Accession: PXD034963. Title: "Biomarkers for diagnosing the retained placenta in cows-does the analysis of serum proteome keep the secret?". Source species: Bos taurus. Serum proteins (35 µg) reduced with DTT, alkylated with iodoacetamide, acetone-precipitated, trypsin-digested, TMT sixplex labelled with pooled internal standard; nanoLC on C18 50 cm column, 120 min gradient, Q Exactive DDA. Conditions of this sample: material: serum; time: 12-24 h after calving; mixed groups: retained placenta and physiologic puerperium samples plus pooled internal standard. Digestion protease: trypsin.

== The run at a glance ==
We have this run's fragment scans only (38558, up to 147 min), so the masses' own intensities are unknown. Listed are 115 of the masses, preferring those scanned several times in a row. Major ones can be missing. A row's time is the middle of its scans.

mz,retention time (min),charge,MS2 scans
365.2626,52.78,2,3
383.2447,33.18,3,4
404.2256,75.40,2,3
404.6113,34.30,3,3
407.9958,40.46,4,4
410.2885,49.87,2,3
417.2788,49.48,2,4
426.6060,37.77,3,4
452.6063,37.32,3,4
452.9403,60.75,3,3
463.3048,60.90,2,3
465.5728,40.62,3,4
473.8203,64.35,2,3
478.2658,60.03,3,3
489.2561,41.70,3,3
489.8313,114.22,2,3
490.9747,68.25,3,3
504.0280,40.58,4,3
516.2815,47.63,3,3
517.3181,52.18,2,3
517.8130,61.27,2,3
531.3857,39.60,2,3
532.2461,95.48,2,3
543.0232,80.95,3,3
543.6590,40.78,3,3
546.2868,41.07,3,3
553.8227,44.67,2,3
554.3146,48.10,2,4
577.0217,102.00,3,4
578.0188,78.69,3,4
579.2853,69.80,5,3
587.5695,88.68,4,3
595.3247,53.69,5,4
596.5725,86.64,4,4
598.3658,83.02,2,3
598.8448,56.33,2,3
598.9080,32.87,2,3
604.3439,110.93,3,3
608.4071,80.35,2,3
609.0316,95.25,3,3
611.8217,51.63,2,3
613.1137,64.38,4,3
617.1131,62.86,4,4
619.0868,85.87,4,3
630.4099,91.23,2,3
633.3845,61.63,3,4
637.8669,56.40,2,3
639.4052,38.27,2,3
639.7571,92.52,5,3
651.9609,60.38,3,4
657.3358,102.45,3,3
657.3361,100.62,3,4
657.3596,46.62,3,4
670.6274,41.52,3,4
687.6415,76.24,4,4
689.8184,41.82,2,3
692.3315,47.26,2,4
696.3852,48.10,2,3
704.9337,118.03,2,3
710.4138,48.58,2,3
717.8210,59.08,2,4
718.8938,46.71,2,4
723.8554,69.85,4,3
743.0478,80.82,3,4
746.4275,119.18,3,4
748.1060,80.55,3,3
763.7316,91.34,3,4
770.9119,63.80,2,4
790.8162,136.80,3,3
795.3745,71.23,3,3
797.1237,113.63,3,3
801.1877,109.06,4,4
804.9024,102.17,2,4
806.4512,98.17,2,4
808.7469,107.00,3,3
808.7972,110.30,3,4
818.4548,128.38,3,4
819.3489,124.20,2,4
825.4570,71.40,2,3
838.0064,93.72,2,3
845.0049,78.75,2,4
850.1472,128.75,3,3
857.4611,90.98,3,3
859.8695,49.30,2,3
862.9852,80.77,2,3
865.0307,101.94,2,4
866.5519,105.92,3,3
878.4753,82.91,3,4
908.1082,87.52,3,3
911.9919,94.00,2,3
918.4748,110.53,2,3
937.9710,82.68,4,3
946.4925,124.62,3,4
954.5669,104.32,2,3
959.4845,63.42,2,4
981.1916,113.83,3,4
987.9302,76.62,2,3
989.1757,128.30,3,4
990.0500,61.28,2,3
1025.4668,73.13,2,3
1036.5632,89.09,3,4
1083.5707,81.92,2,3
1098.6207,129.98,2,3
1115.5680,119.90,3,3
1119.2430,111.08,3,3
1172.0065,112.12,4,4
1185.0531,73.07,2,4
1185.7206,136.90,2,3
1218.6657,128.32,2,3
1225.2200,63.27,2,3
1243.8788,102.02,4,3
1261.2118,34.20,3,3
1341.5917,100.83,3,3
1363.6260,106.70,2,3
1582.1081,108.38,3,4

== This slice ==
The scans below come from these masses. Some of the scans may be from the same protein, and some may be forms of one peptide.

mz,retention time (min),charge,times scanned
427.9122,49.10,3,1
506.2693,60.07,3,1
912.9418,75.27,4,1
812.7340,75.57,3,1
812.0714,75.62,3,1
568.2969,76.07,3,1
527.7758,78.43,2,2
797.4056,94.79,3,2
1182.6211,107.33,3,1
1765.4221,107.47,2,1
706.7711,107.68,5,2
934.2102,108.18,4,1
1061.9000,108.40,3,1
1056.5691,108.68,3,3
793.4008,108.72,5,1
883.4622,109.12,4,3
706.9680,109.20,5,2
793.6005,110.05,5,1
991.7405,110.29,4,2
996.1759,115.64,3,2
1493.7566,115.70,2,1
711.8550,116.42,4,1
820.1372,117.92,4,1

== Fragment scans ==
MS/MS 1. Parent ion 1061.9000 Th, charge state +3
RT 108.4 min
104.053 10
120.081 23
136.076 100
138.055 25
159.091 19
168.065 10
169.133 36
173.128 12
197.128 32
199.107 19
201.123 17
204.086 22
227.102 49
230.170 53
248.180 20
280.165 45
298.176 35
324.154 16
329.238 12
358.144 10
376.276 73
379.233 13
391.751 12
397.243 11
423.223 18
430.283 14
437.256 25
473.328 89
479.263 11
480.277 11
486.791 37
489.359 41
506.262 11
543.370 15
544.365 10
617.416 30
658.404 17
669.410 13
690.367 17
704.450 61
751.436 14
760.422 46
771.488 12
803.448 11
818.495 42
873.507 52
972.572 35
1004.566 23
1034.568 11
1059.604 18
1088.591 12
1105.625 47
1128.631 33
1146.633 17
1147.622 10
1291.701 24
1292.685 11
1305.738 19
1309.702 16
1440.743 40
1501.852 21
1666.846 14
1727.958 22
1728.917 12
Marked peaks: {"104.053": "Imm-M", "136.076": "Imm-Y", "159.091": "Imm-W", "169.133": "int. PV-CO", "173.128": "int. VT-CO", "197.128": "int. PV", "199.107": "int. EP-CO", "201.123": "int. VT", "227.102": "int. EP", "230.170": "tag ion", "280.165": "int. PVT-H2O", "298.176": "int. PVT", "329.238": "b1", "376.276": "y1", "397.243": "int. PVTV", "430.283": "b2", "489.359": "y2", "543.370": "b3", "617.416": "y4", "704.450": "y5", "751.436": "y12++", "760.422": "b5", "818.495": "y6", "873.507": "b6", "972.572": "b7", "1004.566": "y7", "1059.604": "b8", "1088.591": "y8-NH3", "1105.625": "y8", "1128.631": "b9-H2O", "1146.633": "b9", "1291.701": "b10-H2O", "1305.738": "y10", "1309.702": "b10", "1440.743": "b11", "1501.852": "y12"}
Match: (+229.16)-VTLGC(+57.02)LVSSYMP(+15.99)EPVTVTWNSGALK(+229.16)
Confidence in the match: 0.55
Alternative assignments: (+229.16)-VTLGC(+57.02)LVSSYM(+15.99)PEPVTVTWNSGALK(+229.16) (confidence 0.40)
Too few site-determining ions to place the modification firmly.

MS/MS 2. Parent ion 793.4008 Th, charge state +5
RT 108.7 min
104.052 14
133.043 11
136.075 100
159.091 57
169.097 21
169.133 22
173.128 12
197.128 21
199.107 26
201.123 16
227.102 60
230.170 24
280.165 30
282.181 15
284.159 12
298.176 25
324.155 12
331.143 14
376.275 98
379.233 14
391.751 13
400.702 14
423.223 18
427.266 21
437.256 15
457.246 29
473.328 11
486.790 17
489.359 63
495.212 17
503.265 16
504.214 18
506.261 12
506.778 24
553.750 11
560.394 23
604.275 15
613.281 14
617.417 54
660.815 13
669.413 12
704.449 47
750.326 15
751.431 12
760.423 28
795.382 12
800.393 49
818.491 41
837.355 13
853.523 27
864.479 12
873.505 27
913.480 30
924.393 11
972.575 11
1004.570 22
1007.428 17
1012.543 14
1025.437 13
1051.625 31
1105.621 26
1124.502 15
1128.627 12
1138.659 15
Marked peaks: {"104.052": "Imm-M", "133.043": "Imm-C(cam)", "136.075": "Imm-Y", "159.091": "Imm-W", "169.133": "int. PV-CO", "173.128": "int. TV-CO", "197.128": "int. PV", "199.107": "int. PE-CO", "201.123": "int. TV", "227.102": "int. PE", "230.170": "tag ion", "280.165": "int. PVT-H2O", "298.176": "int. PVT", "324.155": "int. PEP", "331.143": "int. LGC(+57.02)", "376.275": "y1", "423.223": "int. PEPV", "489.359": "y2", "560.394": "y3", "617.417": "y4", "704.449": "y5", "750.326": "b5", "751.431": "y12++", "818.491": "y6", "837.355": "b6", "864.479": "y14++", "924.393": "b7", "1004.570": "y7", "1007.428": "b8-H2O", "1025.437": "b8", "1105.621": "y8", "1124.502": "b9"}
Match: (+229.16)-C(+57.02)GDTSSSTVTLGC(+57.02)LVSSYMPEPVTVTWNSGALK(+229.16)
Confidence in the match: 0.90
Alternative assignments: none

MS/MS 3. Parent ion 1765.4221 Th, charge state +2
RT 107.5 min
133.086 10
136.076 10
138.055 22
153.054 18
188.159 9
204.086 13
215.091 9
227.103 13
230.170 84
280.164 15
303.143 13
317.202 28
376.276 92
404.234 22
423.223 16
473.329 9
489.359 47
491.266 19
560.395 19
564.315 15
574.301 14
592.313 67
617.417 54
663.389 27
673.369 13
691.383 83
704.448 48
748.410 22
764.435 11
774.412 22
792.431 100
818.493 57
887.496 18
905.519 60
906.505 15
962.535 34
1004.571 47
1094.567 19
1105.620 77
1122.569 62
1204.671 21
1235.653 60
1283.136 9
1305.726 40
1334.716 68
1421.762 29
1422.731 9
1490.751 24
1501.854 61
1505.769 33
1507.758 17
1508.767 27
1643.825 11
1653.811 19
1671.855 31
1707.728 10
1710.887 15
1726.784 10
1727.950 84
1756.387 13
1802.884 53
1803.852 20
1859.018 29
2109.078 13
Against scan 2, the neutral mass is about 433.14 Da lighter. Recurring here: that scan's y1, y2, y3, y4, y5, y6, y7 and y8. Shifted by that mass: that scan's b7 to 491.266 (b3 here), b8 to 592.313 (b4 here).
Marked peaks: {"136.076": "Imm-Y", "227.103": "int. PE", "230.170": "tag ion", "317.202": "b1", "376.276": "y1", "404.234": "b2", "423.223": "int. PEPV", "489.359": "y2", "491.266": "b3", "560.395": "y3", "564.315": "a4", "574.301": "b4-H2O", "592.313": "b4", "617.417": "y4", "663.389": "a5", "673.369": "b5-H2O", "691.383": "b5", "704.448": "y5", "764.435": "a6", "774.412": "b6-H2O", "792.431": "b6", "818.493": "y6", "887.496": "b7-H2O", "905.519": "b7", "962.535": "b8", "1004.571": "y7", "1094.567": "a9", "1105.620": "y8", "1122.569": "b9", "1235.653": "b10", "1305.726": "y10", "1334.716": "b11", "1421.762": "b12", "1501.854": "y12", "1508.767": "b13", "1671.855": "b14", "1727.950": "y14", "1802.884": "b15", "2109.078": "y17"}
Match: (+229.16)-SSSTVTLGC(+57.02)LVSSYMPEPVTVTWNSGALK(+229.16)
Confidence in the match: 0.99
Alternative assignments: none

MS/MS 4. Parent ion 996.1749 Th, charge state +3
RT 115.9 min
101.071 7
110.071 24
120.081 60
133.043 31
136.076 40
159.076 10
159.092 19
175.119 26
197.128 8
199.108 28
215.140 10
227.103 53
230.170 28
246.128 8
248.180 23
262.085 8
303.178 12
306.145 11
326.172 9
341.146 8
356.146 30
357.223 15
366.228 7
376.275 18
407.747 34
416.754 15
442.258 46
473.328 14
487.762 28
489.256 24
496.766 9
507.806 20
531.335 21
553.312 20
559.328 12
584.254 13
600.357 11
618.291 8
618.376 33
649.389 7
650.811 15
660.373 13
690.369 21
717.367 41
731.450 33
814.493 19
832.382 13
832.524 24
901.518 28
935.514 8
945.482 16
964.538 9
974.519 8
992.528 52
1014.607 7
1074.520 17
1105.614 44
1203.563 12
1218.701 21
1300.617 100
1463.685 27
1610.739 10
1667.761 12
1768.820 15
Marked peaks: {"101.071": "Imm-Q", "120.081": "Imm-F", "133.043": "Imm-C(cam)", "136.076": "Imm-Y", "159.076": "int. TG", "159.092": "Imm-W", "175.119": "y1", "197.128": "int. TL-H2O", "199.108": "int. PE-CO", "215.140": "int. TL", "227.103": "int. PE", "230.170": "tag ion", "262.085": "int. TC(+57.02)", "303.178": "y2", "306.145": "int. TGF", "356.146": "int. PEE", "489.256": "y3", "531.335": "b3", "584.254": "int. PEEID", "600.357": "b4-H2O", "650.811": "y10++", "717.367": "y5", "731.450": "b5", "814.493": "b6-H2O", "945.482": "y7", "964.538": "a7", "974.519": "b7-H2O", "992.528": "b7", "1074.520": "y8", "1105.614": "b8", "1203.563": "y9", "1218.701": "b9", "1300.617": "y10", "1463.685": "y11", "1610.739": "y12", "1667.761": "y13", "1768.820": "y14"}
Match: (+229.16)-STLSLTC(+57.02)LITGFYPEEIDVEWQR
Confidence in the match: 0.99
Alternative assignments: none

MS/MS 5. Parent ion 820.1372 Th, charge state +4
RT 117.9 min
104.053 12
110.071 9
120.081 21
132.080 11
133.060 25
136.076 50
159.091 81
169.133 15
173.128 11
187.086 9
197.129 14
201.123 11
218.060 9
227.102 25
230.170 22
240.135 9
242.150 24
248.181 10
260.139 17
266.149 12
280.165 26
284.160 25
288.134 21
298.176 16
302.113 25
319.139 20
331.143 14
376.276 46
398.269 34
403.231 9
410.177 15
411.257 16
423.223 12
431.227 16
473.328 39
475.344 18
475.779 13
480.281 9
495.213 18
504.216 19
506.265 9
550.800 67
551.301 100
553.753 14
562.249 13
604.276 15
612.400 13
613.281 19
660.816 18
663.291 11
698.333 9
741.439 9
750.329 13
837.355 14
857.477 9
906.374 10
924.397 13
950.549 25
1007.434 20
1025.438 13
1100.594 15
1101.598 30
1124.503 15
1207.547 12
Against scan 2, the neutral mass is about 685.45 Da lighter. The peaks in common include that scan's b5, b6, b7, b8 and b9.
Marked peaks: {"104.053": "Imm-M", "133.060": "y1", "136.076": "Imm-Y", "159.091": "Imm-W", "230.170": "tag ion", "280.165": "int. PVT-H2O", "298.176": "int. PVT", "302.113": "y2-NH3", "319.139": "y2", "331.143": "int. LGC(+57.02)", "423.223": "int. PEPV", "562.249": "b3", "663.291": "b4", "750.329": "b5", "837.355": "b6", "906.374": "b7-H2O", "924.397": "b7", "1007.434": "b8-H2O", "1025.438": "b8", "1124.503": "b9", "1207.547": "b10-H2O"}
Match: (+229.16)-C(+57.02)GDTSSSTVTLGC(+57.02)LVSSYMPEPVTVTWN
Confidence in the match: 0.90
Alternative assignments: none

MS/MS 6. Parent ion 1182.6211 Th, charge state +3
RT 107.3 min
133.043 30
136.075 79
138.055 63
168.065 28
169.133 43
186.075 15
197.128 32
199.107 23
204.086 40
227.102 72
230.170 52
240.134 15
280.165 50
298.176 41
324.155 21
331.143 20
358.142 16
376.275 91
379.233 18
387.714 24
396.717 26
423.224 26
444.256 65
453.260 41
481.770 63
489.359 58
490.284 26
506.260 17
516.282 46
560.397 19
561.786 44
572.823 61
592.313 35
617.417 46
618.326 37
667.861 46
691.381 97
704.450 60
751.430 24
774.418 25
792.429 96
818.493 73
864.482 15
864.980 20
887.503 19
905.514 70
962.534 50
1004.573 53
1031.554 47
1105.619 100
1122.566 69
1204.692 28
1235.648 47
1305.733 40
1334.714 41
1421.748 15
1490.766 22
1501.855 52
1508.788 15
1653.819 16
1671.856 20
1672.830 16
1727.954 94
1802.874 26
Relative to scan 3, this peptide measures about 16.01 Da heavier. Shared peaks include scan 3's y4, y5, y6, y7, y8, y10, y12 and y14.
Marked peaks: {"133.043": "Imm-C(cam)", "136.075": "Imm-Y", "169.133": "int. PV-CO", "197.128": "int. PV", "199.107": "int. PE-CO", "227.102": "int. PE", "230.170": "tag ion", "280.165": "int. PVT-H2O", "298.176": "int. PVT", "324.155": "int. PEP", "331.143": "int. LGC(+57.02)", "376.275": "y1", "423.224": "int. PEPV", "489.359": "y2", "560.397": "y3", "592.313": "b4", "617.417": "y4", "691.381": "b5", "704.450": "y5", "751.430": "y12++", "774.418": "b6-H2O", "792.429": "b6", "818.493": "y6", "864.482": "y14++", "864.980": "y14++ isotope", "887.503": "b7-H2O", "905.514": "b7", "962.534": "b8", "1004.573": "y7", "1105.619": "y8", "1122.566": "b9", "1204.692": "y9", "1235.648": "b10", "1305.733": "y10", "1334.714": "b11", "1421.748": "b12", "1490.766": "b13-H2O", "1501.855": "y12", "1508.788": "b13", "1671.856": "b14", "1727.954": "y14"}
Match: (+229.16)-SSSTVTLGC(+57.02)LVSSYM(+15.99)PEPVTVTWNSGALK(+229.16)
Confidence in the match: 0.90
Alternative assignments: none

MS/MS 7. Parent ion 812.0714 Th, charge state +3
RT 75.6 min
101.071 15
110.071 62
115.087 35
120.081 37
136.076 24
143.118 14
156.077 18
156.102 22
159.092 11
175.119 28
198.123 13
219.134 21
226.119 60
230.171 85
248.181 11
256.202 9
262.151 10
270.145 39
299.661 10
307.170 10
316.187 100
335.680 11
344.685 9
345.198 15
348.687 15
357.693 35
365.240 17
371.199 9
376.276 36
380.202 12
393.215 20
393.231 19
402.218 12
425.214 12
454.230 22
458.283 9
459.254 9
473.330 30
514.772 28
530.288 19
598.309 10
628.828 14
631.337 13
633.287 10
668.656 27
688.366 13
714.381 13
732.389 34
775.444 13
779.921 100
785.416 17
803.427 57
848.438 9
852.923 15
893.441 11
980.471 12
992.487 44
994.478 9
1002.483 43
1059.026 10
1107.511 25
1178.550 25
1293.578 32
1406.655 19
Marked peaks: {"101.071": "Imm-Q", "110.071": "Imm-H", "120.081": "Imm-F", "136.076": "Imm-Y", "175.119": "y1", "198.123": "int. PQ-CO", "226.119": "int. PQ", "230.171": "tag ion", "262.151": "y2", "270.145": "int. TAP", "307.170": "b3-H2O++", "357.693": "b4-H2O++", "365.240": "a1", "393.215": "b5-H2O++", "393.231": "b1", "402.218": "b5++", "425.214": "y3", "454.230": "int. PQLD", "514.772": "b7++", "530.288": "b2", "628.828": "b9++", "631.337": "b3", "714.381": "b4-H2O", "732.389": "b4", "785.416": "b5-H2O", "803.427": "b5", "848.438": "y6", "992.487": "y8", "1107.511": "y9", "1178.550": "y10", "1293.578": "y11", "1406.655": "y12"}
Match: (+229.16)-YHTTAPQLDADGSYFLYSR
Confidence in the match: 0.99
Alternative assignments: none

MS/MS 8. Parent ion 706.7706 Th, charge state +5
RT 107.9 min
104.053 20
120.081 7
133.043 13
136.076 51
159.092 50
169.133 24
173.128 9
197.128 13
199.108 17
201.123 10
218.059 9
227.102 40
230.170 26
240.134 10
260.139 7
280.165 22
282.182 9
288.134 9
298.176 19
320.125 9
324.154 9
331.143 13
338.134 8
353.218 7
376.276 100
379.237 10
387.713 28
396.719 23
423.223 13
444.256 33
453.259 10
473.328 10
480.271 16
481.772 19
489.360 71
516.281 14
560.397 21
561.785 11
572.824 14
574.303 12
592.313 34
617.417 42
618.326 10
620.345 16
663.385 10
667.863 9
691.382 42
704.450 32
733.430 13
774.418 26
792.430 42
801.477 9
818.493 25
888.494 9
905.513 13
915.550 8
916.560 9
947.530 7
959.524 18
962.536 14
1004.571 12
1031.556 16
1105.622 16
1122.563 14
Same neutral mass as scan 3, at another charge and at about the same time. Shared peaks include that scan's y1, y2, y3, y4, y5, y6, y7 and y8.
Marked peaks: {"104.053": "Imm-M", "133.043": "Imm-C(cam)", "136.076": "Imm-Y", "159.092": "Imm-W", "169.133": "int. PV-CO", "173.128": "int. TV-CO", "197.128": "int. PV", "199.108": "int. PE-CO", "201.123": "int. TV", "218.059": "int. GC(+57.02)", "227.102": "int. PE", "230.170": "tag ion", "260.139": "int. TW-CO", "280.165": "int. PVT-H2O", "288.134": "int. TW", "298.176": "int. PVT", "320.125": "int. SSY-H2O", "324.154": "int. PEP", "331.143": "int. LGC(+57.02)", "338.134": "int. SSY", "376.276": "y1", "423.223": "int. PEPV", "489.360": "y2", "560.397": "y3", "574.303": "b4-H2O", "592.313": "b4", "617.417": "y4", "663.385": "a5", "691.382": "b5", "704.450": "y5", "774.418": "b6-H2O", "792.430": "b6", "818.493": "y6", "905.513": "b7", "962.536": "b8", "1004.571": "y7", "1105.622": "y8", "1122.563": "b9"}
Match: (+229.16)-SSSTVTLGC(+57.02)LVSSYMPEPVTVTWNSGALK(+229.16)
Confidence in the match: 0.99
Alternative assignments: none

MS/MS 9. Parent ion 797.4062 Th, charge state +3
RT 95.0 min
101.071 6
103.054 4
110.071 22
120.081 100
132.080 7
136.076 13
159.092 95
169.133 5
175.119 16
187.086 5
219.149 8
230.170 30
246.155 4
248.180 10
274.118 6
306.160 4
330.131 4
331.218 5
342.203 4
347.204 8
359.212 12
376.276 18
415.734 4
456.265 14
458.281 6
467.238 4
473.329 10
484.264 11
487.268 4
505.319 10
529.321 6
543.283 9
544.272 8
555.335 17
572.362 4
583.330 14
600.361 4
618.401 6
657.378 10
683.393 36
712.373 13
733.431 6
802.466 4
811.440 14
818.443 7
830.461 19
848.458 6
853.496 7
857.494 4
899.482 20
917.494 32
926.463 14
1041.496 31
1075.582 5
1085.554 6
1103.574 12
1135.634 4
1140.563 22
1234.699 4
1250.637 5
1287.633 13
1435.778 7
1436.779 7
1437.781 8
Marked peaks: {"101.071": "Imm-Q", "110.071": "Imm-H", "120.081": "Imm-F", "159.092": "Imm-W", "175.119": "y1", "230.170": "tag ion", "246.155": "y2", "274.118": "int. SW", "330.131": "int. VDD", "347.204": "y3", "456.265": "b2", "467.238": "y4-NH3", "484.264": "y4", "555.335": "b3", "583.330": "y5", "683.393": "b4", "712.373": "y6", "802.466": "a5", "811.440": "y7", "830.461": "b5", "899.482": "b6-H2O", "917.494": "b6", "926.463": "y8", "1041.496": "y9", "1075.582": "a7", "1085.554": "b7-H2O", "1103.574": "b7", "1140.563": "y10", "1250.637": "b8", "1287.633": "y11"}
Match: (+229.16)-PEVQFSWFVDDVEVHTAR
Confidence in the match: 0.99
Alternative assignments: none

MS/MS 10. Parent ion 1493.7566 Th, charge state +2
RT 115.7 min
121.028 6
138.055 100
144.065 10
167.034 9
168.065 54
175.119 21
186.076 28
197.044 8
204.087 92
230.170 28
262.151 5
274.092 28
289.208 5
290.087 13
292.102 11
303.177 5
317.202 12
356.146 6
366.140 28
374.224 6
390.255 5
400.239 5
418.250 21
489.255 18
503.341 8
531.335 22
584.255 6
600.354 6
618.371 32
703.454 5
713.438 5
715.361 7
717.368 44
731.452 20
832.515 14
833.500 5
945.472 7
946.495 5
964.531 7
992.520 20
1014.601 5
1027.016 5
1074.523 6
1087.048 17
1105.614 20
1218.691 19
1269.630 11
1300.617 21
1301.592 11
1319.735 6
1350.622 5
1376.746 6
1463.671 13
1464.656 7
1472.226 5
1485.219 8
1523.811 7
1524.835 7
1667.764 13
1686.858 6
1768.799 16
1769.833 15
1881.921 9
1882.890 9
The same neutral mass as scan 4, at another charge and at about the same time. The peaks in common include that scan's y3, y5, y7, y8, y10, y11, y13 and y14.
Marked peaks: {"175.119": "y1", "230.170": "tag ion", "289.208": "a1", "303.177": "y2", "317.202": "b1", "356.146": "int. PEE", "390.255": "a2", "400.239": "b2-H2O", "418.250": "b2", "489.255": "y3", "503.341": "a3", "531.335": "b3", "584.255": "int. PEEID", "600.354": "b4-H2O", "618.371": "b4", "703.454": "a5", "713.438": "b5-H2O", "717.368": "y5", "731.452": "b5", "945.472": "y7", "964.531": "a7", "992.520": "b7", "1074.523": "y8", "1105.614": "b8", "1218.691": "b9", "1300.617": "y10", "1319.735": "b10", "1376.746": "b11", "1463.671": "y11", "1485.219": "precursor-NH3++", "1523.811": "b12", "1667.764": "y13", "1768.799": "y14", "1881.921": "y15"}
Match: (+229.16)-STLSLTC(+57.02)LITGFYPEEIDVEWQR
Confidence in the match: 0.99
Alternative assignments: none

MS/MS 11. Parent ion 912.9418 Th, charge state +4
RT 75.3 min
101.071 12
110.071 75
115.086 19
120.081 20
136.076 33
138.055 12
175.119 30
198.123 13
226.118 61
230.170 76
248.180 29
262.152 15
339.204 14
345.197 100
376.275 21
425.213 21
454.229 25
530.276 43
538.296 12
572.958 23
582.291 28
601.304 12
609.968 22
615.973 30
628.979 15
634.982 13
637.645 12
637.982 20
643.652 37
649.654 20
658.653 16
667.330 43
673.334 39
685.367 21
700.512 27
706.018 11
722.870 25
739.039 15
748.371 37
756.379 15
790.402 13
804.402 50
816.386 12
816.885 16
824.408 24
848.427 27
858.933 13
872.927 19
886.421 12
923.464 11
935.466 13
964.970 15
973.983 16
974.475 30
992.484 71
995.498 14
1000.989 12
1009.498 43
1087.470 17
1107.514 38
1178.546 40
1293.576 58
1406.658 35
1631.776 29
Relative to scan 7, this peptide measures about 1214.55 Da heavier. Recurring here: that scan's y2, y3, y6, y8, y9, y10, y11 and y12. Moved by the same mass, divided by the ion's charge: scan 7's b5++ to 1009.498 (b14++ here).
Marked peaks: {"101.071": "Imm-Q", "110.071": "Imm-H", "120.081": "Imm-F", "136.076": "Imm-Y", "175.119": "y1", "198.123": "int. QP-CO", "226.118": "int. QP", "230.170": "tag ion", "262.152": "y2", "339.204": "int. PQL", "345.197": "b1", "425.213": "y3", "454.229": "int. PQLD", "530.276": "b3", "538.296": "y4", "582.291": "b11+++", "615.973": "b12+++", "649.654": "b13+++", "673.334": "b14+++", "685.367": "y5", "722.870": "b9++", "748.371": "b16+++", "756.379": "b5", "804.402": "b10++", "816.386": "y14++", "816.885": "y14++ isotope", "824.408": "b18+++", "848.427": "y6", "872.927": "b11++", "886.421": "b20+++", "923.464": "b12++", "935.466": "y7", "964.970": "b13-H2O++", "973.983": "b13++", "974.475": "y8-H2O", "992.484": "y8", "1000.989": "b14-NH3++", "1009.498": "b14++", "1087.470": "b8", "1107.514": "y9", "1178.546": "y10", "1293.576": "y11", "1406.658": "y12", "1631.776": "y14"}
Match: (+229.16)-N(+0.98)GQPESEDK(+229.16)YHTTAPQLDADGSYFLYSR
Confidence in the match: 0.99
Alternative assignments: none

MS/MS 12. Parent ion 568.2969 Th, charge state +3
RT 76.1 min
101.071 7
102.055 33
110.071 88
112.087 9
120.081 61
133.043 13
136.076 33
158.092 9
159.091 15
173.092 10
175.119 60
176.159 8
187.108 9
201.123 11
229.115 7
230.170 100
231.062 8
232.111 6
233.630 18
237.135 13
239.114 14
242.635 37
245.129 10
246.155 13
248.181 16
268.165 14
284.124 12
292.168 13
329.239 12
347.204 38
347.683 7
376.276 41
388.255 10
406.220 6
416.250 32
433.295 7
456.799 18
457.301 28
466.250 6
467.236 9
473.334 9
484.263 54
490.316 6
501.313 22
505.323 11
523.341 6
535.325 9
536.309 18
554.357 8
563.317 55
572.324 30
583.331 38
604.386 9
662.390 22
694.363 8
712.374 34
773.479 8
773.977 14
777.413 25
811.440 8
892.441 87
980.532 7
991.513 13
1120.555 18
Relative to scan 9, this peptide measures about 687.33 Da lighter. The peaks in common include scan 9's y1, y2, y3, y4, y5, y6 and y7. Moved by the same mass: that scan's b7 to 416.250 (b1 here), b8 to 563.317 (b2 here).
Marked peaks: {"102.055": "Imm-E", "110.071": "Imm-H", "112.087": "Imm-R-NH3", "120.081": "Imm-F", "158.092": "y1-NH3", "159.091": "Imm-W", "173.092": "int. TA", "175.119": "y1", "230.170": "tag ion", "231.062": "int. DD", "233.630": "y4-H2O++", "237.135": "int. VH", "239.114": "int. HT", "242.635": "y4++", "246.155": "y2", "292.168": "y5++", "347.204": "y3", "347.683": "y6-H2O++", "388.255": "a1", "416.250": "b1", "466.250": "y4-H2O", "467.236": "y4-NH3", "484.263": "y4", "535.325": "a2", "563.317": "b2", "583.331": "y5", "662.390": "b3", "694.363": "y6-H2O", "712.374": "y6", "777.413": "b4", "811.440": "y7", "892.441": "b5", "991.513": "b6", "1120.555": "b7"}
Match: (+229.16)-WFVDDVEVHTAR
Confidence in the match: 0.99
Alternative assignments: none

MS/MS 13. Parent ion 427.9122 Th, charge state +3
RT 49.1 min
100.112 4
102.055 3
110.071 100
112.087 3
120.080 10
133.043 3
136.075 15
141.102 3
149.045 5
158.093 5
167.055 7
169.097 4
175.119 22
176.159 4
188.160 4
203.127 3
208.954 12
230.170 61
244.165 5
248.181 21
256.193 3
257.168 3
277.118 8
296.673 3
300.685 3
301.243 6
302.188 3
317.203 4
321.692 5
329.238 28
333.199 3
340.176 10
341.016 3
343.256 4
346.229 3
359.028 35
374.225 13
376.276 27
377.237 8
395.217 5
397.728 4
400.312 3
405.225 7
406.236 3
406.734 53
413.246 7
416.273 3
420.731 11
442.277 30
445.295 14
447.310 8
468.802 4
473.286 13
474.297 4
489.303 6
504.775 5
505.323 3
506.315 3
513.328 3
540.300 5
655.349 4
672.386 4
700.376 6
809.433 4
Marked peaks: {"110.071": "Imm-H", "112.087": "Imm-R-NH3", "120.080": "Imm-F", "158.093": "y1-NH3", "175.119": "y1", "230.170": "tag ion", "296.673": "b4-H2O++", "317.203": "b1", "346.229": "a2", "374.225": "b2", "405.225": "y7++", "420.731": "b6++", "442.277": "y4", "445.295": "a3", "473.286": "b3", "504.775": "b8++", "655.349": "y6-NH3", "672.386": "y6", "809.433": "y7"}
Match: (+229.16)-SGVHT(-18.01)FPAVR
Confidence in the match: 0.85
Alternative assignments: none

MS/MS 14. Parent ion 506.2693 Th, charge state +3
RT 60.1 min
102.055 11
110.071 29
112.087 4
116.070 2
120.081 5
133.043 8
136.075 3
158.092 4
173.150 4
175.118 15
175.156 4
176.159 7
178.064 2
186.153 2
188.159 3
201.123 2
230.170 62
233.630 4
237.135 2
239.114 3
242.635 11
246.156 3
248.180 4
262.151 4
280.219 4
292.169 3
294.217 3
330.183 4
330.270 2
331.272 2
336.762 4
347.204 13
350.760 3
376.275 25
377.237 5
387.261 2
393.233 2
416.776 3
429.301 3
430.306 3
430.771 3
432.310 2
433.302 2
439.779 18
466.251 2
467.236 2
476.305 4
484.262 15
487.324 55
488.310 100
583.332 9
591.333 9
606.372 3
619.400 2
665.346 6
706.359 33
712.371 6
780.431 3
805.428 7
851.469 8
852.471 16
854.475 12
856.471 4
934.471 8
Against scan 12, the neutral mass is about 186.08 Da lighter. Shared peaks include that scan's y1, y2, y3, y4, y4++, y5, y5++ and y6. Shifted by that mass: that scan's b2 to 377.237 (b1 here), b3 to 476.305 (b2 here), b4 to 591.333 (b3 here), b5 to 706.359 (b4 here), b6 to 805.428 (b5 here).
Marked peaks: {"102.055": "Imm-E", "110.071": "Imm-H", "112.087": "Imm-R-NH3", "120.081": "Imm-F", "158.092": "y1-NH3", "175.118": "y1", "230.170": "tag ion", "233.630": "y4-H2O++", "242.635": "y4++", "246.156": "y2", "292.169": "y5++", "347.204": "y3", "377.237": "b1", "466.251": "y4-H2O", "467.236": "y4-NH3", "476.305": "b2", "484.262": "y4", "583.332": "y5", "591.333": "b3", "706.359": "b4", "712.371": "y6", "805.428": "b5", "934.471": "b6"}
Match: (+229.16)-FVDDVEVHTAR
Confidence in the match: 0.99
Alternative assignments: none

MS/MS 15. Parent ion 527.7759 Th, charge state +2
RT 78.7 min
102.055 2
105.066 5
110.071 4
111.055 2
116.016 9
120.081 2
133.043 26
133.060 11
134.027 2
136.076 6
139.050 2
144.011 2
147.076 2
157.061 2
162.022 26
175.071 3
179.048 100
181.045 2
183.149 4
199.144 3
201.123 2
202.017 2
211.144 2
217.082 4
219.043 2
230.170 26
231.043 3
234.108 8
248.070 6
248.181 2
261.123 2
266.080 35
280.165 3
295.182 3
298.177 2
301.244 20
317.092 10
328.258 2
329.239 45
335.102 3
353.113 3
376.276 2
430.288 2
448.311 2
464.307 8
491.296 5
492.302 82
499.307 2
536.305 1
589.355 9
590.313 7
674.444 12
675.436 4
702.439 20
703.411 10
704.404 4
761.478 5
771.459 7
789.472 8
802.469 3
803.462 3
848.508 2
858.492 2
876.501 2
Marked peaks: {"133.043": "Imm-C(cam)", "136.076": "Imm-Y", "147.076": "int. SS-CO", "157.061": "int. SS-H2O", "175.071": "int. SS", "179.048": "y1", "183.149": "int. PL-CO", "201.123": "int. LS", "211.144": "int. PL", "230.170": "tag ion", "248.070": "y2-H2O", "261.123": "int. YP", "266.080": "y2", "280.165": "int. PLS-H2O", "298.177": "int. PLS", "301.244": "a1", "329.239": "b1", "335.102": "y3-H2O", "353.113": "y3", "464.307": "a2", "492.302": "b2", "589.355": "b3", "674.444": "a4", "702.439": "b4", "761.478": "a5", "771.459": "b5-H2O", "789.472": "b5", "848.508": "a6", "858.492": "b6-H2O", "876.501": "b6"}
Match: (+229.16)-VYPLSSC(+57.02)
Confidence in the match: 0.99
Alternative assignments: none

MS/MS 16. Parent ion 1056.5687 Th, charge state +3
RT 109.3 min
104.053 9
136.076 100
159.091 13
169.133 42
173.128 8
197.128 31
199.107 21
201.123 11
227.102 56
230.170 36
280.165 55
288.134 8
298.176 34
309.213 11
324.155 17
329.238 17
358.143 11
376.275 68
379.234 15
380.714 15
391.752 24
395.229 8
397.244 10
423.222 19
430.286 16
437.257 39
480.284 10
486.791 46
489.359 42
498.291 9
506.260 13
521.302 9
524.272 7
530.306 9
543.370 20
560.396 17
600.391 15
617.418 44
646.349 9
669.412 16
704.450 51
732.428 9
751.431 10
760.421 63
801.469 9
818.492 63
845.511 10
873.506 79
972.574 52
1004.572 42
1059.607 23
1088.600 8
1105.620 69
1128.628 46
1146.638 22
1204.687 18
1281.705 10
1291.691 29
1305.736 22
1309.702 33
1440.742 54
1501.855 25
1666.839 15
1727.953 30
Compared with scan 8, the neutral mass is about 362.13 Da lighter. Recurring here: that scan's y1, y2, y3, y4, y5, y6, y7 and y8. Shifted by that mass: scan 8's b6 to 430.286 (b2 here), b7 to 543.370 (b3 here), b8 to 600.391 (b4 here), b9 to 760.421 (b5 here).
Marked peaks: {"104.053": "Imm-M", "136.076": "Imm-Y", "159.091": "Imm-W", "169.133": "int. PV-CO", "173.128": "int. VT-CO", "197.128": "int. PV", "199.107": "int. PE-CO", "201.123": "int. VT", "227.102": "int. PE", "230.170": "tag ion", "280.165": "int. PVT-H2O", "288.134": "int. TW", "298.176": "int. PVT", "309.213": "y4++", "324.155": "int. PEP", "329.238": "b1", "358.143": "int. MPE", "376.275": "y1", "397.244": "int. PVTV", "423.222": "int. PEPV", "430.286": "b2", "489.359": "y2", "498.291": "int. PVTVT", "524.272": "int. PEPVT", "543.370": "b3", "560.396": "y3", "600.391": "b4", "617.418": "y4", "704.450": "y5", "732.428": "a5", "751.431": "y12++", "760.421": "b5", "801.469": "y6-NH3", "818.492": "y6", "845.511": "a6", "873.506": "b6", "972.574": "b7", "1004.572": "y7", "1059.607": "b8", "1088.600": "y8-NH3", "1105.620": "y8", "1128.628": "b9-H2O", "1146.638": "b9", "1204.687": "y9", "1281.705": "a10", "1291.691": "b10-H2O", "1305.736": "y10", "1309.702": "b10", "1440.742": "b11", "1501.855": "y12", "1666.839": "b13", "1727.953": "y14"}
Match: (+229.16)-VTLGC(+57.02)LVSSYMPEPVTVTWNSGALK(+229.16)
Confidence in the match: 0.99
Alternative assignments: none

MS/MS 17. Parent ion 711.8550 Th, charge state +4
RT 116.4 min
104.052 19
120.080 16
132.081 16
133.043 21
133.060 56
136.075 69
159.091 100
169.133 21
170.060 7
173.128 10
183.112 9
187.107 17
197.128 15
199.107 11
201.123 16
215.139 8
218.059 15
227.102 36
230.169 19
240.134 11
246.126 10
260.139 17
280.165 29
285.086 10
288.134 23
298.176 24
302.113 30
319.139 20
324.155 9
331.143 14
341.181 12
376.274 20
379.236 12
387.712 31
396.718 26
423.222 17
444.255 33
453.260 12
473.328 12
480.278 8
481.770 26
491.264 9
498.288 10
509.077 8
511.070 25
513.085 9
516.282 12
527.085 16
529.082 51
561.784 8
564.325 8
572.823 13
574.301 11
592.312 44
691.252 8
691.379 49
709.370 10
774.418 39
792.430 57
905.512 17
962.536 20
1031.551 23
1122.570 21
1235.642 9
Relative to scan 5, the neutral mass is about 433.13 Da lighter. Shared peaks include scan 5's y1 and y2. Moved by the same mass: scan 5's b7 to 491.264 (b3 here), b8 to 592.312 (b4 here), b9 to 691.379 (b5 here).
Marked peaks: {"104.052": "Imm-M", "133.043": "Imm-C(cam)", "133.060": "y1", "136.075": "Imm-Y", "159.091": "Imm-W", "169.133": "int. PV-CO", "173.128": "int. TV-CO", "183.112": "int. TV-H2O", "187.107": "int. VS", "197.128": "int. PV", "199.107": "int. PE-CO", "201.123": "int. TV", "215.139": "int. TL", "218.059": "int. GC(+57.02)", "227.102": "int. PE", "230.169": "tag ion", "260.139": "int. TW-CO", "280.165": "int. PVT-H2O", "288.134": "int. TW", "298.176": "int. PVT", "302.113": "y2-NH3", "319.139": "y2", "324.155": "int. PEP", "331.143": "int. LGC(+57.02)", "423.222": "int. PEPV", "491.264": "b3", "498.288": "int. PVTVT", "574.301": "b4-H2O", "592.312": "b4", "691.379": "b5", "774.418": "b6-H2O", "792.430": "b6", "905.512": "b7", "962.536": "b8", "1122.570": "b9", "1235.642": "b10"}
Match: (+229.16)-SSSTVTLGC(+57.02)LVSSYMPEPVTVTWN
Confidence in the match: 0.90
Alternative assignments: none

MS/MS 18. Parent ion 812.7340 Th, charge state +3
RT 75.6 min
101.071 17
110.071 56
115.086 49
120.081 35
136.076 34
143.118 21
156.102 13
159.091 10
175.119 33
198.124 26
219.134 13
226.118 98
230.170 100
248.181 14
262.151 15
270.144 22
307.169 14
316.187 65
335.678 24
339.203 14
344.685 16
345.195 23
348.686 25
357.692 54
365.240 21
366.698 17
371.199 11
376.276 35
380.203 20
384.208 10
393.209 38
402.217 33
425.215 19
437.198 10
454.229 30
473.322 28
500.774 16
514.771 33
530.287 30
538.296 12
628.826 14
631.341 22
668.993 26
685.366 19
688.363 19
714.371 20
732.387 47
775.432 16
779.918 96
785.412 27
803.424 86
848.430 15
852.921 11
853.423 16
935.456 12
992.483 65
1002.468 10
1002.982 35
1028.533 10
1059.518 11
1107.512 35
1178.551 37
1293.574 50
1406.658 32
Marked peaks: {"101.071": "Imm-Q", "110.071": "Imm-H", "120.081": "Imm-F", "136.076": "Imm-Y", "175.119": "y1", "198.124": "int. PQ-CO", "226.118": "int. PQ", "230.170": "tag ion", "262.151": "y2", "270.144": "int. TAP", "307.169": "b3-H2O++", "339.203": "int. PQL", "357.692": "b4-H2O++", "365.240": "a1", "366.698": "b4++", "393.209": "b5-H2O++", "402.217": "b5++", "425.215": "y3", "454.229": "int. PQLD", "514.771": "b7++", "530.287": "b2", "538.296": "y4", "628.826": "b9++", "631.341": "b3", "685.366": "y5", "714.371": "b4-H2O", "732.387": "b4", "775.432": "a5", "785.412": "b5-H2O", "803.424": "b5", "848.430": "y6", "935.456": "y7", "992.483": "y8", "1028.533": "b7", "1107.512": "y9", "1178.551": "y10", "1293.574": "y11", "1406.658": "y12"}
Match: (+229.16)-YHTTAPQLDADGSYFLYSR at M+2
Confidence in the match: 0.99
Alternative assignments: none

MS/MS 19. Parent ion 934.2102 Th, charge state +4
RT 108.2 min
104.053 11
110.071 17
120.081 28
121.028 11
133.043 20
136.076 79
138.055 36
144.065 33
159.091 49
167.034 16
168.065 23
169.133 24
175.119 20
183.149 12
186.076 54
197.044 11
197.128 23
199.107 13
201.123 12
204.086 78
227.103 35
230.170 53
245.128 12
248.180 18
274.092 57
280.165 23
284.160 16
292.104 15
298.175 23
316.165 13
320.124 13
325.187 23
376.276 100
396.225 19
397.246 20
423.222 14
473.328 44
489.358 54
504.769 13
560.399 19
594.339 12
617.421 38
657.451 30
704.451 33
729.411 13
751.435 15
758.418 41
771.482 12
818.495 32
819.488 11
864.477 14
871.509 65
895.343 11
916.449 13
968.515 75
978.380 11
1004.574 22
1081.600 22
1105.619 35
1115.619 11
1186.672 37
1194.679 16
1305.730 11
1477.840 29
Compared with scan 2, the neutral mass is about 229.16 Da lighter. Shared peaks include scan 2's y3, y4, y5, y6, y7, y8, y12++ and y14++. Shifted by that mass: that scan's b9 to 895.343.
Marked peaks: {"104.053": "Imm-M", "133.043": "a1", "136.076": "Imm-Y", "159.091": "Imm-W", "230.170": "tag ion", "280.165": "int. PVT-H2O", "298.175": "int. PVT", "376.276": "y1", "397.246": "int. PVTV", "423.222": "int. PEPV", "489.358": "y2", "560.399": "y3", "594.339": "y9-NH3++", "617.421": "y4", "704.451": "y5", "751.435": "y12++", "818.495": "y6", "864.477": "y14++", "895.343": "b9", "978.380": "b10-H2O", "1004.574": "y7", "1105.619": "y8", "1186.672": "y9-H2O", "1305.730": "y10"}
Match: C(+57.02)GDTSSSTVTLGC(+57.02)LVSSYMPEPVTVTWNSGALK(+229.16)
Confidence in the match: 0.90
Alternative assignments: none

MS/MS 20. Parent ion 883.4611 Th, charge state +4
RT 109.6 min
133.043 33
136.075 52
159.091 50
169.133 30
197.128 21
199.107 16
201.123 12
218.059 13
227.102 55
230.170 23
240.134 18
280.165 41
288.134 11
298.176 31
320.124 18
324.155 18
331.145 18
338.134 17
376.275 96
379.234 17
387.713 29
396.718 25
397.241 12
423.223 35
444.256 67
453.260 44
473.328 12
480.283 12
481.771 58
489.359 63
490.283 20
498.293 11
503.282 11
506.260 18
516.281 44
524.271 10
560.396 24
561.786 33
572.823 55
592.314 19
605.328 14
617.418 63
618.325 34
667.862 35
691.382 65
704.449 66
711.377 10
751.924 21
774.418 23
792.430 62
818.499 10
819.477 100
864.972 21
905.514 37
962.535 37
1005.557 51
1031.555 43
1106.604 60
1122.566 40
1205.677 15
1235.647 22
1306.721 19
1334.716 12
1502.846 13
Against scan 3, the neutral mass is about 0.99 Da heavier. Shared peaks include that scan's b9, b10, b11, y1, y2, y3, y4 and y5. Moved by the same mass: that scan's y6 to 819.477, y7 to 1005.557, y8 to 1106.604, y10 to 1306.721, y12 to 1502.846.
Marked peaks: {"133.043": "Imm-C(cam)", "136.075": "Imm-Y", "159.091": "Imm-W", "169.133": "int. PV-CO", "197.128": "int. PV", "199.107": "int. PE-CO", "201.123": "int. TV", "218.059": "int. GC(+57.02)", "227.102": "int. PE", "230.170": "tag ion", "280.165": "int. PVT-H2O", "288.134": "int. TW", "298.176": "int. PVT", "320.124": "int. SSY-H2O", "324.155": "int. PEP", "331.145": "int. LGC(+57.02)", "338.134": "int. SSY", "376.275": "y1", "423.223": "int. PEPV", "489.359": "y2", "498.293": "int. PVTVT", "503.282": "y7++", "524.271": "int. PEPVT", "560.396": "y3", "592.314": "b4", "617.418": "y4", "691.382": "b5", "704.449": "y5", "751.924": "y12++", "774.418": "b6-H2O", "792.430": "b6", "819.477": "y6", "864.972": "y14++", "905.514": "b7", "962.535": "b8", "1005.557": "y7", "1106.604": "y8", "1122.566": "b9", "1205.677": "y9", "1235.647": "b10", "1306.721": "y10", "1334.716": "b11", "1502.846": "y12"}
Match: (+229.16)-SSSTVTLGC(+57.02)LVSSYMPEPVTVTWN(+0.98)SGALK(+229.16)
Confidence in the match: 0.99
Alternative assignments: none

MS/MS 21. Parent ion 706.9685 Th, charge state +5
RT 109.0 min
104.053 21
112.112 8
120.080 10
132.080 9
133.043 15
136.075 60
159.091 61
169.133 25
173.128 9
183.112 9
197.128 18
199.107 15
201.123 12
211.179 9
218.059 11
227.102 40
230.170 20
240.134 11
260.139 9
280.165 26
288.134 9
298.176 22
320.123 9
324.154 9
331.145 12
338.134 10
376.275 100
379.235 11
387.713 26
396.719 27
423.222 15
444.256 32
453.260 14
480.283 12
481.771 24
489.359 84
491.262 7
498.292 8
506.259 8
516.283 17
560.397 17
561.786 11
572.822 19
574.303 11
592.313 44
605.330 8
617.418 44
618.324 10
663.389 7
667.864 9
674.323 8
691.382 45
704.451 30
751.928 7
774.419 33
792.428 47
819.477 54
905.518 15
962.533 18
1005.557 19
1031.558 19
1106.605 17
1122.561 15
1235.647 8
Same neutral mass as scan 20, in a different charge state. Recurring here: scan 20's y2, y3, y4, y5, y6, y7, y8 and y12++.
Marked peaks: {"104.053": "Imm-M", "133.043": "Imm-C(cam)", "136.075": "Imm-Y", "159.091": "Imm-W", "169.133": "int. PV-CO", "173.128": "int. TV-CO", "183.112": "int. TV-H2O", "197.128": "int. PV", "199.107": "int. PE-CO", "201.123": "int. TV", "218.059": "int. GC(+57.02)", "227.102": "int. PE", "230.170": "tag ion", "260.139": "int. TW-CO", "280.165": "int. PVT-H2O", "288.134": "int. TW", "298.176": "int. PVT", "320.123": "int. SSY-H2O", "324.154": "int. PEP", "331.145": "int. LGC(+57.02)", "338.134": "int. SSY", "376.275": "y1", "423.222": "int. PEPV", "489.359": "y2", "491.262": "b3", "498.292": "int. PVTVT", "560.397": "y3", "574.303": "b4-H2O", "592.313": "b4", "617.418": "y4", "663.389": "a5", "691.382": "b5", "704.451": "y5", "751.928": "y12++", "774.419": "b6-H2O", "792.428": "b6", "819.477": "y6", "905.518": "b7", "962.533": "b8", "1005.557": "y7", "1106.605": "y8", "1122.561": "b9", "1235.647": "b10"}
Match: (+229.16)-SSSTVTLGC(+57.02)LVSSYMPEPVTVTWN(+0.98)SGALK(+229.16)
Confidence in the match: 0.99
Alternative assignments: none

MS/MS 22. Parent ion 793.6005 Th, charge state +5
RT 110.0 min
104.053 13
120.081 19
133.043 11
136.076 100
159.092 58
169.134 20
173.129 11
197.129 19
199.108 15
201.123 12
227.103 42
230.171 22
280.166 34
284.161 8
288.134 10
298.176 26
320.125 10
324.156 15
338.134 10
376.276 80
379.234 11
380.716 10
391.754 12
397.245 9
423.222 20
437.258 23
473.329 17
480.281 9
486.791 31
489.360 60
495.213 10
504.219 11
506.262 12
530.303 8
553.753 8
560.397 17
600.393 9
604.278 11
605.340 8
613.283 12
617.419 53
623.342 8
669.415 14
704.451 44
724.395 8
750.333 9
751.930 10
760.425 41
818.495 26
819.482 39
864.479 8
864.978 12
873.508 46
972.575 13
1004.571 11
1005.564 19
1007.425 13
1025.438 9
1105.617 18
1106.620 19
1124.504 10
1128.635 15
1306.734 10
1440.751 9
Marked peaks: {"104.053": "Imm-M", "133.043": "Imm-C(cam)", "136.076": "Imm-Y", "159.092": "Imm-W", "169.134": "int. PV-CO", "173.129": "int. TV-CO", "197.129": "int. PV", "199.108": "int. PE-CO", "201.123": "int. TV", "227.103": "int. PE", "230.171": "tag ion", "280.166": "int. PVT-H2O", "288.134": "int. TW", "298.176": "int. PVT", "320.125": "int. SSY-H2O", "324.156": "int. PEP", "338.134": "int. SSY", "376.276": "y1", "397.245": "int. PVTV", "423.222": "int. PEPV", "489.360": "y2", "560.397": "y3", "600.393": "y4-NH3", "617.419": "y4", "623.342": "int. PEPVTV", "704.451": "y5", "750.333": "b5", "818.495": "y6", "864.479": "y14++", "864.978": "y14++ isotope", "1004.571": "y7", "1007.425": "b8-H2O", "1025.438": "b8", "1105.617": "y8", "1106.620": "y8 isotope", "1124.504": "b9"}
Match: (+229.16)-C(+57.02)GDTSSSTVTLGC(+57.02)LVSSYMPEPVTVTWNSGALK(+229.16) at M+1
Confidence in the match: 0.85
Alternative assignments: (+229.16)-C(+57.02)GDTSSSTVTLGC(+57.02)LVSSYMPEPVTVTWN(+0.98)SGALK(+229.16) (confidence 0.05)
The extra dalton could be deamidation or an isotope peak.

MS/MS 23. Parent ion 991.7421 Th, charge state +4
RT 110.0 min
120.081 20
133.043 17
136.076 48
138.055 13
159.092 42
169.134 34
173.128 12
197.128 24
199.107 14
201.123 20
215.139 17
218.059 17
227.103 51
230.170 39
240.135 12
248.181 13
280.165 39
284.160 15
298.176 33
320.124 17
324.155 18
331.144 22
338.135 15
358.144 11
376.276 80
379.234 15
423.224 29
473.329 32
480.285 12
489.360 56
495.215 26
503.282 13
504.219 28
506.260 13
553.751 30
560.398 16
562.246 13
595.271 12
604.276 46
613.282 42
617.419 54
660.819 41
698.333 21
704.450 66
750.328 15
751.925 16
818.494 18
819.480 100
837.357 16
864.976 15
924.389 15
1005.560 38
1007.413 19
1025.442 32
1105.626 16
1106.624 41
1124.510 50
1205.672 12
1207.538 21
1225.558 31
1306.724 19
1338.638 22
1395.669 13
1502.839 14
Compared with scan 2, this peptide measures about 0.97 Da heavier. Recurring here: scan 2's b7, b8, b9, y1, y2, y3, y4 and y5. Moved by the same mass, divided by the ion's charge: scan 2's y6 to 819.480, y7 to 1005.560, y12++ to 751.925, y14++ to 864.976.
Marked peaks: {"133.043": "Imm-C(cam)", "136.076": "Imm-Y", "159.092": "Imm-W", "169.134": "int. PV-CO", "173.128": "int. TV-CO", "197.128": "int. PV", "199.107": "int. PE-CO", "201.123": "int. TV", "215.139": "int. TL", "218.059": "int. GC(+57.02)", "227.103": "int. PE", "230.170": "tag ion", "280.165": "int. PVT-H2O", "298.176": "int. PVT", "320.124": "int. SSY-H2O", "324.155": "int. PEP", "331.144": "int. LGC(+57.02)", "338.135": "int. SSY", "358.144": "int. MPE", "376.276": "y1", "423.224": "int. PEPV", "489.360": "y2", "503.282": "y7++", "560.398": "y3", "562.246": "b3", "617.419": "y4", "704.450": "y5", "750.328": "b5", "751.925": "y12++", "819.480": "y6", "837.357": "b6", "864.976": "y14++", "924.389": "b7", "1005.560": "y7", "1025.442": "b8", "1124.510": "b9", "1205.672": "y9", "1207.538": "b10-H2O", "1225.558": "b10", "1306.724": "y10", "1338.638": "b11", "1395.669": "b12", "1502.839": "y12"}
Match: (+229.16)-C(+57.02)GDTSSSTVTLGC(+57.02)LVSSYMPEPVTVTWN(+0.98)SGALK(+229.16)
Confidence in the match: 0.98
Alternative assignments: none

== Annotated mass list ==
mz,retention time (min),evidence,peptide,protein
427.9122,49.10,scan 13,(+229.16)-SGVHT(-18.01)FPAVR,a variant or close relative of Ig-like domain-containing protein (A0A3Q1M3L6)
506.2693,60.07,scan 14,(+229.16)-FVDDVEVHTAR,a variant or close relative of Ig-like domain-containing protein (A0A3Q1M3L6)
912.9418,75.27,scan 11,(+229.16)-N(+0.98)GQPESEDK(+229.16)YHTTAPQLDADGSYFLYSR,a variant or close relative of Ig-like domain-containing protein (A0A3Q1M3L6)
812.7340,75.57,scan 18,(+229.16)-YHTTAPQLDADGSYFLYSR at M+2,a variant or close relative of Ig-like domain-containing protein (A0A3Q1M3L6)
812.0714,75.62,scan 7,(+229.16)-YHTTAPQLDADGSYFLYSR,a variant or close relative of Ig-like domain-containing protein (A0A3Q1M3L6)
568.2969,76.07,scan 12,(+229.16)-WFVDDVEVHTAR,a variant or close relative of Ig-like domain-containing protein (A0A3Q1M3L6)
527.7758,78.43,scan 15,(+229.16)-VYPLSSC(+57.02),Ig-like domain-containing protein (A0A3Q1M3L6)
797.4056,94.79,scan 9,(+229.16)-PEVQFSWFVDDVEVHTAR,a variant or close relative of Ig-like domain-containing protein (A0A3Q1M3L6)
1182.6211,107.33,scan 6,(+229.16)-SSSTVTLGC(+57.02)LVSSYM(+15.99)PEPVTVTWNSGALK(+229.16),Ig-like domain-containing protein (A0A3Q1M3L6)
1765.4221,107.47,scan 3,(+229.16)-SSSTVTLGC(+57.02)LVSSYMPEPVTVTWNSGALK(+229.16),Ig-like domain-containing protein (A0A3Q1M3L6)
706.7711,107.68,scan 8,(+229.16)-SSSTVTLGC(+57.02)LVSSYMPEPVTVTWNSGALK(+229.16),Ig-like domain-containing protein (A0A3Q1M3L6)
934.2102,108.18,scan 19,C(+57.02)GDTSSSTVTLGC(+57.02)LVSSYMPEPVTVTWNSGALK(+229.16),a variant or close relative of Ig-like domain-containing protein (A0A3Q1M3L6)
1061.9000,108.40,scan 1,(+229.16)-VTLGC(+57.02)LVSSYMP(+15.99)EPVTVTWNSGALK(+229.16) (site uncertain),Ig-like domain-containing protein (A0A3Q1M3L6)
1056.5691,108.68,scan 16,(+229.16)-VTLGC(+57.02)LVSSYMPEPVTVTWNSGALK(+229.16),Ig-like domain-containing protein (A0A3Q1M3L6)
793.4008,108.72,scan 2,(+229.16)-C(+57.02)GDTSSSTVTLGC(+57.02)LVSSYMPEPVTVTWNSGALK(+229.16),a variant or close relative of Ig-like domain-containing protein (A0A3Q1M3L6)
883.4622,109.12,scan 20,(+229.16)-SSSTVTLGC(+57.02)LVSSYMPEPVTVTWN(+0.98)SGALK(+229.16),Ig-like domain-containing protein (A0A3Q1M3L6)
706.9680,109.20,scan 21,(+229.16)-SSSTVTLGC(+57.02)LVSSYMPEPVTVTWN(+0.98)SGALK(+229.16),Ig-like domain-containing protein (A0A3Q1M3L6)
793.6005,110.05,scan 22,(+229.16)-C(+57.02)GDTSSSTVTLGC(+57.02)LVSSYMPEPVTVTWNSGALK(+229.16) at M+1,a variant or close relative of Ig-like domain-containing protein (A0A3Q1M3L6)
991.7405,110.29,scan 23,(+229.16)-C(+57.02)GDTSSSTVTLGC(+57.02)LVSSYMPEPVTVTWN(+0.98)SGALK(+229.16),a variant or close relative of Ig-like domain-containing protein (A0A3Q1M3L6)
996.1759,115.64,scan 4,(+229.16)-STLSLTC(+57.02)LITGFYPEEIDVEWQR,a variant or close relative of Ig-like domain-containing protein (A0A3Q1M3L6)
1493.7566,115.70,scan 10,(+229.16)-STLSLTC(+57.02)LITGFYPEEIDVEWQR,a variant or close relative of Ig-like domain-containing protein (A0A3Q1M3L6)
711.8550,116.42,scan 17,(+229.16)-SSSTVTLGC(+57.02)LVSSYMPEPVTVTWN,Ig-like domain-containing protein (A0A3Q1M3L6)
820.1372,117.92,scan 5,(+229.16)-C(+57.02)GDTSSSTVTLGC(+57.02)LVSSYMPEPVTVTWN,a variant or close relative of Ig-like domain-containing protein (A0A3Q1M3L6)

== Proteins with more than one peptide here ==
- Scans 1, 2, 3, 4, 5, 6, 7, 8, 9, 10, 11, 12, 13, 14, 15, 16, 17, 18, 19, 20, 21, 22 and 23: 13 peptides of Ig-like domain-containing protein (A0A3Q1M3L6) or of its close relatives.